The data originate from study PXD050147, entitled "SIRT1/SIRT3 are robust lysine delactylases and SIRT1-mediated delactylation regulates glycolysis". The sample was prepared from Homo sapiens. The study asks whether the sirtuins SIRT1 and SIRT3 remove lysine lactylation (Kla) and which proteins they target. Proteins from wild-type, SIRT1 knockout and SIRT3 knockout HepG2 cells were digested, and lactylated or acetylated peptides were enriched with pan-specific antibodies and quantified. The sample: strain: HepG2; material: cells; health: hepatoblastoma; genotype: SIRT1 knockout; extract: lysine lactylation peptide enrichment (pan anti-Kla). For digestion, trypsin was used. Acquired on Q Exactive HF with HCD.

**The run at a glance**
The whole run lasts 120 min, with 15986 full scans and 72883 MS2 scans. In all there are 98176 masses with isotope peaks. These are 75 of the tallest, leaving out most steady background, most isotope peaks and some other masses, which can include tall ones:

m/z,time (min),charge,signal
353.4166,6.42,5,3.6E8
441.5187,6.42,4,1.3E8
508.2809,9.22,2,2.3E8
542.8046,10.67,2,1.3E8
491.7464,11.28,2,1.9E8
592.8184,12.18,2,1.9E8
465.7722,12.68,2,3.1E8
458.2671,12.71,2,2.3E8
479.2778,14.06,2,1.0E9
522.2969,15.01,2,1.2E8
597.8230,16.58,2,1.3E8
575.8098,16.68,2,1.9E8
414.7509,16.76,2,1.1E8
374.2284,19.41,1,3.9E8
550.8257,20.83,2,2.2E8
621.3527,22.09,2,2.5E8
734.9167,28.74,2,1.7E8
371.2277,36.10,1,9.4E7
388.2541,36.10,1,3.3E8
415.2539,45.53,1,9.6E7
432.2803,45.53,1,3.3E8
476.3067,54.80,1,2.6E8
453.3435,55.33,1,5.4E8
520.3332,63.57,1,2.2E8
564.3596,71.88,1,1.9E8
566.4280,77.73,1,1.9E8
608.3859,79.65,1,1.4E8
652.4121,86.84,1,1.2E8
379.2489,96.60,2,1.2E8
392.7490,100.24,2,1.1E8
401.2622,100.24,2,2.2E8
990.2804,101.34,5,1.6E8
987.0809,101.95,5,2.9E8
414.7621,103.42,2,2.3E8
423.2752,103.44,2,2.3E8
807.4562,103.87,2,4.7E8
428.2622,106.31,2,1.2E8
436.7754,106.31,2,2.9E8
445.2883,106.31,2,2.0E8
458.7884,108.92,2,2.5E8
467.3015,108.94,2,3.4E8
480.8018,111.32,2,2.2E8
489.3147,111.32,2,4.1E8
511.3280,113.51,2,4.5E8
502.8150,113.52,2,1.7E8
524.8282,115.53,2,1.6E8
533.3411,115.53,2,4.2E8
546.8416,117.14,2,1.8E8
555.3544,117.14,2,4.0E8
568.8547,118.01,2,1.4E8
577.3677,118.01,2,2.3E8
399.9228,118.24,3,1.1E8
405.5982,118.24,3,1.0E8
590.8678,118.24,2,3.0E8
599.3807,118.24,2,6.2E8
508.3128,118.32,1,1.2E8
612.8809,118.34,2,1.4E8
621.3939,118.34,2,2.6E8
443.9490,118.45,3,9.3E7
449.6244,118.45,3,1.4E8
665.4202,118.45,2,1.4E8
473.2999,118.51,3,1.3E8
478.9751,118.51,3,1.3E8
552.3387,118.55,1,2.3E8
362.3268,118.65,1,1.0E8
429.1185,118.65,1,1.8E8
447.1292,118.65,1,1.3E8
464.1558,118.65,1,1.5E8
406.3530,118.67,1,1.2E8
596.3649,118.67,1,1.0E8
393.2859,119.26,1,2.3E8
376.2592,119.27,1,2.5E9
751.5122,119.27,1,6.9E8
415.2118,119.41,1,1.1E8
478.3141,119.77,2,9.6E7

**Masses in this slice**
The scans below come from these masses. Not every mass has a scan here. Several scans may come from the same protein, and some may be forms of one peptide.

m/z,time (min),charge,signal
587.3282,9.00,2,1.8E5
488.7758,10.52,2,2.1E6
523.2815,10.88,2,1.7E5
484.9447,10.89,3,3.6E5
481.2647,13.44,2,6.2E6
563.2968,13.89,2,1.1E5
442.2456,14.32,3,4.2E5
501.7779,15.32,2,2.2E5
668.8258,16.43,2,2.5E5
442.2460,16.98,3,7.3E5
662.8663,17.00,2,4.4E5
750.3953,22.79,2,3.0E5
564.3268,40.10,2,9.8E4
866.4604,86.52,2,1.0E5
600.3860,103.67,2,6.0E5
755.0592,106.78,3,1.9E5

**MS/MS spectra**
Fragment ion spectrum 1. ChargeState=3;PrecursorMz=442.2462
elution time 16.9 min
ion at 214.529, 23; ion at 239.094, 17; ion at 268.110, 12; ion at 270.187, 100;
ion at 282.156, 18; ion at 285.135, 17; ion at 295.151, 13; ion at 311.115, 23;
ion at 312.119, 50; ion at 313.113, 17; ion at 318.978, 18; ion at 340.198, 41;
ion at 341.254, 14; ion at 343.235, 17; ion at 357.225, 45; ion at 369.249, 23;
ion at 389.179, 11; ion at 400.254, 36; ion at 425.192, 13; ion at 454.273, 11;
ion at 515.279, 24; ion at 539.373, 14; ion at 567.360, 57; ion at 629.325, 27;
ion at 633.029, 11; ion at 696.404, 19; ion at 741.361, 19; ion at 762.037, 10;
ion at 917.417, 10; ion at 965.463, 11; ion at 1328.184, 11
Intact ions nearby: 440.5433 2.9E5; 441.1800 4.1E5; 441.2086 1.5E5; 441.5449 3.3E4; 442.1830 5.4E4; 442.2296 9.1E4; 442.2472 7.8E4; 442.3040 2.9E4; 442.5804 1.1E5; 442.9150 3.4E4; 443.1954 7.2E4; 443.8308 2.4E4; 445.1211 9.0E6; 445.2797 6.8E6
First choice: K[Lactyl]RPLENDGPVK, moderate, 75% / another sequence or form, very weak, 25%
From: DNA mismatch repair protein Msh3 (MSH3, P20585), if the peptide is right
Identified fragments:
* 340.198 = b2-17
* 343.235 = y3
* 357.225 = b2
* 400.254 = y4
* 454.273 = b3
* 515.279 = y5
* 567.360 = b4
* 629.325 = y6
* 696.404 = b5
* 965.463 = b8-17

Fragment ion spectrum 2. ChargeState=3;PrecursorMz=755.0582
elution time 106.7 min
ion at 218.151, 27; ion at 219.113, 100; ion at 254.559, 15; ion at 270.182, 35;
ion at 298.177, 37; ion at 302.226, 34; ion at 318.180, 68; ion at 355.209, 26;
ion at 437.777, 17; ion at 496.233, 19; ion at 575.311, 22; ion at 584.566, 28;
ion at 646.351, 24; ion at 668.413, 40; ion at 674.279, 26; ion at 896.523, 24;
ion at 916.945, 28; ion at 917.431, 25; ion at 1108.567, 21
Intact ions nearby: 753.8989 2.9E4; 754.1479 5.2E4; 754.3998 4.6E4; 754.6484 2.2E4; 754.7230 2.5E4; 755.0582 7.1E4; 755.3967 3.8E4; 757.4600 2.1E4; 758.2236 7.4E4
First choice: FAVLPK[Lactyl]C[Carbamidomethyl]TDFDDISLLHAK with an M+1 precursor, weak, 40% / another sequence or form, weak, 60%
From: DNA mismatch repair protein Msh3 (MSH3, P20585), if the peptide is right
Identified fragments:
* 218.151 = y2
* 219.113 = b2
* 270.182 = internal-PK[Lactyl]-28
* 298.177 = internal-PK[Lactyl]
* 318.180 = b3
* 355.209 = y3
* 668.413 = y6
* 674.279 = internal-PK[Lactyl]C[Carbamidomethyl]TD
* 896.523 = y8

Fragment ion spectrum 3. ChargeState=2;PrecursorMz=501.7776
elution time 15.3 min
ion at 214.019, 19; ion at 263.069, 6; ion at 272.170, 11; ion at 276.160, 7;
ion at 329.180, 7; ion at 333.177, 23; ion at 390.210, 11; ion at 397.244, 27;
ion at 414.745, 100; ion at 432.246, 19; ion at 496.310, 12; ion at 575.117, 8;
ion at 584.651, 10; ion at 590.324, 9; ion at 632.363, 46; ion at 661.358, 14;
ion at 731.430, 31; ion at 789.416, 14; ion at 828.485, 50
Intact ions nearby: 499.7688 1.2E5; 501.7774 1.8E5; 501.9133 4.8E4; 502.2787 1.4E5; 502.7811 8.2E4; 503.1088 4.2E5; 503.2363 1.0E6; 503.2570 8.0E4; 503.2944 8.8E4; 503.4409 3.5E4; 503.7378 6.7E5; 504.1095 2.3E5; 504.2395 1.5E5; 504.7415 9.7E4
First choice: SSPVK[Lactyl]VGEK, strong, 90%
From: DNA ligase 3 (LIG3, P49916)
Identified fragments:
* 333.177 = y3
* 397.244 = internal-PVK[Lactyl]
* 414.745 = y7(2+)
* 432.246 = y4
* 632.363 = y5
* 731.430 = y6
* 828.485 = y7

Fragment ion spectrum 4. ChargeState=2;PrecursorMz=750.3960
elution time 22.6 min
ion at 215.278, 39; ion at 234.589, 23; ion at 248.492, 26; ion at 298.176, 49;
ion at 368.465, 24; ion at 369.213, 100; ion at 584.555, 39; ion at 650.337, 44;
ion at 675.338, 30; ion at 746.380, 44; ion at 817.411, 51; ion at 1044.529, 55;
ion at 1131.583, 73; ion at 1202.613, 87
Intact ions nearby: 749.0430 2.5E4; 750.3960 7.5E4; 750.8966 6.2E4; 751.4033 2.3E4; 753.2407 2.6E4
First choice: K[Lactyl]PASGGLAASSSAPAR, weak, 40% / another sequence or form, weak, 60%
From: DNA mismatch repair protein Msh3 (MSH3, P20585), if the peptide is right
Identified fragments:
* 298.176 = b2
* 369.213 = b3
* 650.337 = y15(2+)
* 675.338 = y7
* 746.380 = y8
* 817.411 = y9
* 1044.529 = y12
* 1131.583 = y13
* 1202.613 = y14

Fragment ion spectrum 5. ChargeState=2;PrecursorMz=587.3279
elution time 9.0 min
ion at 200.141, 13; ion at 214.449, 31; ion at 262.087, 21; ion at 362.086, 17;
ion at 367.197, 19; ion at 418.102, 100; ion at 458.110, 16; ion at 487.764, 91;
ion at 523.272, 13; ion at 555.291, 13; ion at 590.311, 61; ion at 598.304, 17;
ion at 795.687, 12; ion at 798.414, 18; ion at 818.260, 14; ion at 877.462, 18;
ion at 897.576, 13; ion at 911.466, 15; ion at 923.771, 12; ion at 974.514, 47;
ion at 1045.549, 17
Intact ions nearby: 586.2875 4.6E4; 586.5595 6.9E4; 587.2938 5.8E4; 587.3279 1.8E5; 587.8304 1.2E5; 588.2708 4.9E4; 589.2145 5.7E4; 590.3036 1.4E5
First choice: KAPSK[Lactyl]PSASTK, very weak, 30% / another sequence or form, moderate, 70%
From: DNA ligase 3 (LIG3, P49916), if the peptide is right
Identified fragments:
* 200.141 = b2
* 367.197 = b4-17
* 487.764 = y9(2+)
* 523.272 = y10(2+)
* 590.311 = y6
* 877.462 = y8
* 974.514 = y9
* 1045.549 = y10

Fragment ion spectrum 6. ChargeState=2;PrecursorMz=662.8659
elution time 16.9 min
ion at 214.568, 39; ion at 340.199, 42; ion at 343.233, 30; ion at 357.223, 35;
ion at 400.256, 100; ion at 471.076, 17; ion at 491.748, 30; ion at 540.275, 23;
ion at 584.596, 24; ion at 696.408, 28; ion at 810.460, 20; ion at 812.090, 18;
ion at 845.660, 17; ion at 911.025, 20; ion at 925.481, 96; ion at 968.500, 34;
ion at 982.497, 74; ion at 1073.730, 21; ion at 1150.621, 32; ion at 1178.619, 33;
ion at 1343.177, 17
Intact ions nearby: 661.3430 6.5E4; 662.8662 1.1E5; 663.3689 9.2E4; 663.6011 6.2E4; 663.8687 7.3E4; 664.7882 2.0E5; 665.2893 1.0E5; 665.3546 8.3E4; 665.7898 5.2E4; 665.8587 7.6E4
First choice: K[Lactyl]RPLENDGPVK, moderate, 70% / another sequence or form, very weak, 30%
From: DNA mismatch repair protein Msh3 (MSH3, P20585), if the peptide is right
Identified fragments:
* 340.199 = b2-17
* 343.233 = y3
* 357.223 = b2
* 400.256 = y4
* 491.748 = b8(2+)
* 540.275 = b9(2+)
* 696.408 = b5
* 810.460 = b6
* 925.481 = b7
* 968.500 = y9
* 982.497 = b8
* 1150.621 = a10
* 1178.619 = b10

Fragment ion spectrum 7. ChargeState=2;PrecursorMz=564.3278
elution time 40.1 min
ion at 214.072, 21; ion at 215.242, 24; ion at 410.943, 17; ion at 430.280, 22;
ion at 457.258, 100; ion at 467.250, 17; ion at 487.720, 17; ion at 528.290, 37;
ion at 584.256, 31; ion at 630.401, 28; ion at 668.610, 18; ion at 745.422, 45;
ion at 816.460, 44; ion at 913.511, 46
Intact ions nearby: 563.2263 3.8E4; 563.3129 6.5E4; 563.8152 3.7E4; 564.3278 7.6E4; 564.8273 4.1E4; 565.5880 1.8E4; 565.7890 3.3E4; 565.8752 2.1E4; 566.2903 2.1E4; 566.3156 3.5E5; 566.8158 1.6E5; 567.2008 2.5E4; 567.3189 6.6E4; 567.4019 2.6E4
First choice: LTPADK[Lactyl]AAIR, strong, 90%
From: Phosphatase and actin regulator 2 (PHACTR2, O75167) (or a close relative)
Identified fragments:
* 430.280 = y4
* 457.258 = y8(2+)
* 630.401 = y5
* 745.422 = y6
* 816.460 = y7
* 913.511 = y8

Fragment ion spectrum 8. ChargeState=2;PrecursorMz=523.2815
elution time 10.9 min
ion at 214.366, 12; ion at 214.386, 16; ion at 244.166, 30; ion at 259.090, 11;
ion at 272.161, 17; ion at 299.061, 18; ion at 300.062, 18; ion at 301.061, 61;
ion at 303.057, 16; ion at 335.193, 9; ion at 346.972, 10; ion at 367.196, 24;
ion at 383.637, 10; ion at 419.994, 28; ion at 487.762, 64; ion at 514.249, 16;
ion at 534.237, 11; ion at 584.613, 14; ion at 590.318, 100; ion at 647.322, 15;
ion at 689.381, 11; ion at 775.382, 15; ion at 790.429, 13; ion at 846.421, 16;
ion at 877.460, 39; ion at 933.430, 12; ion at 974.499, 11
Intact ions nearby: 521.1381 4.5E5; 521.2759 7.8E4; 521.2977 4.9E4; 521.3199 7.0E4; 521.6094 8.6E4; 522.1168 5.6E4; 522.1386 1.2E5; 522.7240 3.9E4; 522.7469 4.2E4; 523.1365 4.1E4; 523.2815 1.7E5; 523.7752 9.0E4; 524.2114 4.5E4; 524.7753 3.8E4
First choice: APSK[Lactyl]PSASTK, strong, 90%
From: DNA ligase 3 (LIG3, P49916)
Identified fragments:
* 335.193 = y3
* 487.762 = y9(2+)
* 590.318 = y6
* 790.429 = y7
* 877.460 = y8

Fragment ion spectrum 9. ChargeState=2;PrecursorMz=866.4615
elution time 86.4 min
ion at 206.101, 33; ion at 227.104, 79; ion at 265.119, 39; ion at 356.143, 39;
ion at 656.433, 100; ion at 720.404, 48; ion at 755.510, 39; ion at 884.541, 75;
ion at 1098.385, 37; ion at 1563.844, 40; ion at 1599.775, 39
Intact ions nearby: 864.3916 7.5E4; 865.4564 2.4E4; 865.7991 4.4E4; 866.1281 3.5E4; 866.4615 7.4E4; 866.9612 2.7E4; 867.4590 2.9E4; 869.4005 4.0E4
First choice: YEPEETVEVPVLK[Lactyl]K, very weak, 30% / YEPEETVEVPVLKK[Lactyl], very weak, 5% / another sequence or form, moderate, 65%
From: Protein Spindly (SPDL1, Q96EA4), if the peptide is right
Identified fragments (top candidate):
* 227.104 = internal-EP
* 265.119 = a2
* 356.143 = internal-EPE
* 656.433 = y5
* 720.404 = y12(2+)
* 755.510 = y6
* 884.541 = y7

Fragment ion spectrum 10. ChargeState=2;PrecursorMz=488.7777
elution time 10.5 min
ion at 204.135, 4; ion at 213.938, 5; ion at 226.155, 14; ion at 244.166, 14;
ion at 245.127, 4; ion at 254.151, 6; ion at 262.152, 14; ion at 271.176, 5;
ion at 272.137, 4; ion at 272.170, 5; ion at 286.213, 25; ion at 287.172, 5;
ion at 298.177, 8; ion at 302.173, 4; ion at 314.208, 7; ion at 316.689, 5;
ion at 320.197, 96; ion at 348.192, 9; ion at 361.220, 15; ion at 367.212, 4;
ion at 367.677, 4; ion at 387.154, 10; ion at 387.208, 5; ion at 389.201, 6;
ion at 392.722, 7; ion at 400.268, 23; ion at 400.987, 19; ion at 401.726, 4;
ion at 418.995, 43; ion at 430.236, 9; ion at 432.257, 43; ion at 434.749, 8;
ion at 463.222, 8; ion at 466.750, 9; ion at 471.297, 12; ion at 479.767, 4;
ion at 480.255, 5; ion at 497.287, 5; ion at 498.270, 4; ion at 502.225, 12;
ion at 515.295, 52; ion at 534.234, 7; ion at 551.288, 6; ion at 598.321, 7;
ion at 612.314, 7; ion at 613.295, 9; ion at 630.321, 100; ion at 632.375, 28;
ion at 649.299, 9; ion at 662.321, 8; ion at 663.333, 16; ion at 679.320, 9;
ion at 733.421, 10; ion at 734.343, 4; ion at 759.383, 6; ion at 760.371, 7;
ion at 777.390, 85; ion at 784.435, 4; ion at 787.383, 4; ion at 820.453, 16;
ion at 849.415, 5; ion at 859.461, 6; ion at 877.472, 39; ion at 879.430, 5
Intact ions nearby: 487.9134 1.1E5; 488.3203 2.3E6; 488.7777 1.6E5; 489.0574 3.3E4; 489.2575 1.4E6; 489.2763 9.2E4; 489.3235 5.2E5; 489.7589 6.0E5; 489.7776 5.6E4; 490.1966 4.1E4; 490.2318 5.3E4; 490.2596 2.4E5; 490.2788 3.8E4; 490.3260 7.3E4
First choice: VGSTK[Lactyl]AVSR, moderate, 75% / another sequence or form, very weak, 25%
From: DNA mismatch repair protein Msh3 (MSH3, P20585), if the peptide is right
Identified fragments:
* 245.127 = y2-17
* 262.152 = y2
* 316.689 = y5(2+)
* 361.220 = y3
* 367.212 = y6(2+)
* 389.201 = internal-STK[Lactyl]
* 430.236 = y8-18(2+)
* 432.257 = y4
* 479.767 = precursor-18(2+)
* 598.321 = b6-18
* 632.375 = y5
* 733.421 = y6
* 820.453 = y7
* 859.461 = y8-18
* 877.472 = y8

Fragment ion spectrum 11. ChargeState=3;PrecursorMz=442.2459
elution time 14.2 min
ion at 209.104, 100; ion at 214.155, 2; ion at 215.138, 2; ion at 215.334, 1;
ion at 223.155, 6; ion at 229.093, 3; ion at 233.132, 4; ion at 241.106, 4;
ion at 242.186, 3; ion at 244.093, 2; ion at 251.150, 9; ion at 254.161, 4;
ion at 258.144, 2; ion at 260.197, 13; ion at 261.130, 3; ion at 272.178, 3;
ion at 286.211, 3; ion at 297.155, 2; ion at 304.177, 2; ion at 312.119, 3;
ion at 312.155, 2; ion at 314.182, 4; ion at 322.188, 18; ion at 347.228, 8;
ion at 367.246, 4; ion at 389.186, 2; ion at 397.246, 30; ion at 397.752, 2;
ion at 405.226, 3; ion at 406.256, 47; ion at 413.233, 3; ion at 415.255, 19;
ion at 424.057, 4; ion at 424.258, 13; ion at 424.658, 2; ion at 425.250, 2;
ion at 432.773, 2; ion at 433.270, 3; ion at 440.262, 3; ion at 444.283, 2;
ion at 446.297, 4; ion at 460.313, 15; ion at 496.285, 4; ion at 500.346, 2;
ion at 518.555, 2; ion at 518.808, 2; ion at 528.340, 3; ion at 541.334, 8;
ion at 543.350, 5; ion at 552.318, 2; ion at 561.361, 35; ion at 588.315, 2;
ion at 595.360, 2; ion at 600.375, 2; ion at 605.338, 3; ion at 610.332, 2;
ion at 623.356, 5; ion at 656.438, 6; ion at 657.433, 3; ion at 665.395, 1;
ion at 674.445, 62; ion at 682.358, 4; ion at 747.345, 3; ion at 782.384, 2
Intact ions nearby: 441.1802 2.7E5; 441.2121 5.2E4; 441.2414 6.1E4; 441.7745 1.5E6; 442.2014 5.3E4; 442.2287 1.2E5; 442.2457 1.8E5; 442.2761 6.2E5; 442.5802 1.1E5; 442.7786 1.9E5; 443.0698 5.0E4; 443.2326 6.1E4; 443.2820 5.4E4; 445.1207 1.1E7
First choice: RPLENDGPVK[Lactyl]K, very weak, 30% / RPLENDGPVKK[Lactyl], very weak, 5% / another sequence or form, moderate, 65%
From: DNA mismatch repair protein Msh3 (MSH3, P20585), if the peptide is right
Identified fragments (top candidate):
* 215.138 = y3-17(2+)
* 254.161 = b2
* 272.178 = y4(2+)
* 297.155 = b5-17(2+)
* 347.228 = y2
* 367.246 = b3
* 446.297 = y3
* 496.285 = b4
* 543.350 = y4
* 600.375 = y5
* 610.332 = b5
* 782.384 = b7

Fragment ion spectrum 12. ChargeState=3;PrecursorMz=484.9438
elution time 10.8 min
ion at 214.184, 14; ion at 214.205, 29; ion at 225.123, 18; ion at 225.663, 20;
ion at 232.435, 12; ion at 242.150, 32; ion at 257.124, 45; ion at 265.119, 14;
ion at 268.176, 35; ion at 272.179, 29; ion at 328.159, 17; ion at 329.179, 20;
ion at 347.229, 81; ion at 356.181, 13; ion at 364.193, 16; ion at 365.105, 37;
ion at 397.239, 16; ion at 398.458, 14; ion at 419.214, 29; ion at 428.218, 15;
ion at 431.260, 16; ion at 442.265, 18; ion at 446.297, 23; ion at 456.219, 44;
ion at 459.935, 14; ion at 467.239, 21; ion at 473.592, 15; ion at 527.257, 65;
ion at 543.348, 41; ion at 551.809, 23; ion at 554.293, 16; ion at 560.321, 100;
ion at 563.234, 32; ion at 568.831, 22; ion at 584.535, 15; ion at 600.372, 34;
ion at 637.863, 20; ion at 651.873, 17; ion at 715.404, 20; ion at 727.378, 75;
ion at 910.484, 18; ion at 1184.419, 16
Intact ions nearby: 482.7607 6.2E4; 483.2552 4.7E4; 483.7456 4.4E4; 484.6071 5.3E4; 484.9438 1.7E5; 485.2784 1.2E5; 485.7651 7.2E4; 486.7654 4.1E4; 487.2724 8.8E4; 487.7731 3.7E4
First choice: KRPLENDGPVK[Lactyl]K, very weak, 35% / another sequence or form, moderate, 65%
From: DNA mismatch repair protein Msh3 (MSH3, P20585), if the peptide is right
Identified fragments:
* 268.176 = b2-17
* 272.179 = y4(2+)
* 347.229 = y2
* 446.297 = y3
* 543.348 = y4
* 600.372 = y5
* 715.404 = y6
* 910.484 = b8

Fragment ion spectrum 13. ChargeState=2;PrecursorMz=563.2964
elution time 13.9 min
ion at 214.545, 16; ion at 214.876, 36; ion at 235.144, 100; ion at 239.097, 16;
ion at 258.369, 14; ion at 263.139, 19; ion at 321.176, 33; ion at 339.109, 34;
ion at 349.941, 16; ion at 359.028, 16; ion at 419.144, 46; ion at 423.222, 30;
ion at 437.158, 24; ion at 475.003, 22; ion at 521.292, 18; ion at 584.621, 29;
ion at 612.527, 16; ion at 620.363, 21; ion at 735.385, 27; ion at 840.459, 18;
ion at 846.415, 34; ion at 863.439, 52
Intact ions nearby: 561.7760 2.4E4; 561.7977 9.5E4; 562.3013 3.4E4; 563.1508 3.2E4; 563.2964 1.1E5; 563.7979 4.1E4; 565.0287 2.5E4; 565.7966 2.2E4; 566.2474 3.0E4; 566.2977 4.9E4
First choice: YVQDVK[Lactyl]SSK, strong, 90%
From: Intron Large complex component GCFC2 (GCFC2, P16383)
Identified fragments:
* 235.144 = a2
* 263.139 = b2
* 321.176 = y3
* 423.222 = y7-18(2+)
* 521.292 = y4
* 620.363 = y5
* 735.385 = y6
* 846.415 = y7-17
* 863.439 = y7

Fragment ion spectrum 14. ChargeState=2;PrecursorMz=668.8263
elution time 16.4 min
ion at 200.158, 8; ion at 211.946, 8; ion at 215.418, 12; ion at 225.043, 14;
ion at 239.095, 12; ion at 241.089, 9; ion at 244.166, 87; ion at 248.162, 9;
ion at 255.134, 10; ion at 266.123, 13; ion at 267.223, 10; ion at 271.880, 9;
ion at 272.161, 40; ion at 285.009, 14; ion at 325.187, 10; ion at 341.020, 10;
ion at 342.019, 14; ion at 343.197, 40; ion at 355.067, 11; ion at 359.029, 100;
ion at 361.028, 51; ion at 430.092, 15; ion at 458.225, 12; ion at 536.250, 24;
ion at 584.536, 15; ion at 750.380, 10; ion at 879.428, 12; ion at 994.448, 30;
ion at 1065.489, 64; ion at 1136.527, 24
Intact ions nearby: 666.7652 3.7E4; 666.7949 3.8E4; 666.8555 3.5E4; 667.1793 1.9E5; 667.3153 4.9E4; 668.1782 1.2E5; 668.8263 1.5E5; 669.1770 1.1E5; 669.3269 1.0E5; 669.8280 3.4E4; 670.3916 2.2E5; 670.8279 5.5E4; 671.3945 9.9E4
First choice: K[Lactyl]AADETLC[Carbamidomethyl]QTK, strong, 90%
From: DNA ligase 3 (LIG3, P49916)
Identified fragments:
* 244.166 = a2
* 248.162 = y2
* 255.134 = b2-17
* 272.161 = b2
* 325.187 = b3-18
* 343.197 = b3
* 458.225 = b4
* 536.250 = y4
* 750.380 = y6
* 879.428 = y7
* 994.448 = y8
* 1065.489 = y9
* 1136.527 = y10

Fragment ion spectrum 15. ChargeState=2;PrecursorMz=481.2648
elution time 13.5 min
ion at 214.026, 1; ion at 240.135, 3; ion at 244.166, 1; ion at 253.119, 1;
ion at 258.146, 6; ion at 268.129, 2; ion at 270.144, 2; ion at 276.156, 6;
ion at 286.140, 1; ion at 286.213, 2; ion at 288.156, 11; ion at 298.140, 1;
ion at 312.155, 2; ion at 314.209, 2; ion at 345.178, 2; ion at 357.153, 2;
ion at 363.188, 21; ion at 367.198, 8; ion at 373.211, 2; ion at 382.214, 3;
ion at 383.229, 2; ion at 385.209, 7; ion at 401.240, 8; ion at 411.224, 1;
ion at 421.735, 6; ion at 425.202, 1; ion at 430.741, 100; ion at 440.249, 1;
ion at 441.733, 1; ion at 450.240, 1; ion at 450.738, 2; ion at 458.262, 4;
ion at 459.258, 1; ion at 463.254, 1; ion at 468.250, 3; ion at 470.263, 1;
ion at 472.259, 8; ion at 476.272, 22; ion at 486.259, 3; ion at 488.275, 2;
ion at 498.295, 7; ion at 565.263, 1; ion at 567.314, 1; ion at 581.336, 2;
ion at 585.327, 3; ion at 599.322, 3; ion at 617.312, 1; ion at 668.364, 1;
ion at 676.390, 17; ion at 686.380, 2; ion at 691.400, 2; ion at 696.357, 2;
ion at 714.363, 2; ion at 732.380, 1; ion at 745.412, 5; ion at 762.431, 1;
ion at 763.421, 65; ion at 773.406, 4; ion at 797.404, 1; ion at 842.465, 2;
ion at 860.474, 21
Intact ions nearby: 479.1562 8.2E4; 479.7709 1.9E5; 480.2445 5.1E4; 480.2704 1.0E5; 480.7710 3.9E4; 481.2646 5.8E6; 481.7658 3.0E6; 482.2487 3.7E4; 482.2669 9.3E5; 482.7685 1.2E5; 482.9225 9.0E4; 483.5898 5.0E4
First choice: TPSK[Lactyl]LSEK, strong, 90%
From: Lymphokine-activated killer T-cell-originated protein kinase (PBK, Q96KB5)
Identified fragments:
* 258.146 = a3
* 268.129 = b3-18
* 270.144 = internal-SK[Lactyl]-18
* 276.156 = y2
* 286.140 = b3
* 286.213 = internal-K[Lactyl]L-28
* 288.156 = internal-SK[Lactyl]
* 314.209 = internal-K[Lactyl]L
* 345.178 = y3-18
* 363.188 = y3
* 367.198 = internal-PSK[Lactyl]-18
* 373.211 = y6-18(2+)
* 382.214 = y6(2+)
* 383.229 = internal-SK[Lactyl]L-18
* 385.209 = internal-PSK[Lactyl]
* 401.240 = internal-SK[Lactyl]L
* 421.735 = y7-18(2+)
* 430.741 = y7(2+)
* 458.262 = y4-18
* 468.250 = b4-18
* 472.259 = precursor-18(2+)
* 476.272 = y4
* 486.259 = b4
* 488.275 = internal-SK[Lactyl]LS
* 498.295 = internal-PSK[Lactyl]L
* 581.336 = b5-18
* 585.327 = internal-PSK[Lactyl]LS
* 668.364 = b6-18
* 676.390 = y5
* 686.380 = b6
* 714.363 = internal-PSK[Lactyl]LSE
* 745.412 = y6-18
* 763.421 = y6
* 797.404 = b7-18
* 842.465 = y7-18
* 860.474 = y7

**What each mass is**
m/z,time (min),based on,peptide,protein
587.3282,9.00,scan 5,KAPSK[Lactyl]PSASTK (only a guess),"LIG3, if the peptide is right"
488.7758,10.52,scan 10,VGSTK[Lactyl]AVSR (uncertain),"MSH3, if the peptide is right"
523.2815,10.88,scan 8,APSK[Lactyl]PSASTK,LIG3
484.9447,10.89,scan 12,KRPLENDGPVK[Lactyl]K (only a guess),"MSH3, if the peptide is right"
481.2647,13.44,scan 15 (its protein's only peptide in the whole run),TPSK[Lactyl]LSEK,PBK (rests on one peptide)
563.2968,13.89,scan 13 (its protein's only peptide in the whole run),YVQDVK[Lactyl]SSK,GCFC2 (rests on one peptide)
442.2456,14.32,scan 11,RPLENDGPVK[Lactyl]K (only a guess),"MSH3, if the peptide is right"
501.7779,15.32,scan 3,SSPVK[Lactyl]VGEK,LIG3
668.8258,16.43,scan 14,K[Lactyl]AADETLC[Carbamidomethyl]QTK,LIG3
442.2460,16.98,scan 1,K[Lactyl]RPLENDGPVK (uncertain),"MSH3, if the peptide is right"
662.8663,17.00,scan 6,K[Lactyl]RPLENDGPVK (uncertain),"MSH3, if the peptide is right"
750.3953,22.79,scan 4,K[Lactyl]PASGGLAASSSAPAR (only a guess),"MSH3, if the peptide is right"
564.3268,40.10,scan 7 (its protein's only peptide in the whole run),LTPADK[Lactyl]AAIR,PHACTR2 (or a close relative) (rests on one peptide)
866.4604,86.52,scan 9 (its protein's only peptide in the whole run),YEPEETVEVPVLK[Lactyl]K (only a guess),"SPDL1, if the peptide is right (rests on one peptide)"
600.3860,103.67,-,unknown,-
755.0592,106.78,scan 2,FAVLPK[Lactyl]C[Carbamidomethyl]TDFDDISLLHAK with an M+1 precursor (only a guess),"MSH3, if the peptide is right"

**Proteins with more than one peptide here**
- Scans 3, 8 and 14: 3 peptides of DNA ligase 3 (LIG3, P49916). These scans cover residues 869-878, 912-920 and 922-932 of its 1009 residues. Scan 5 may belong here too.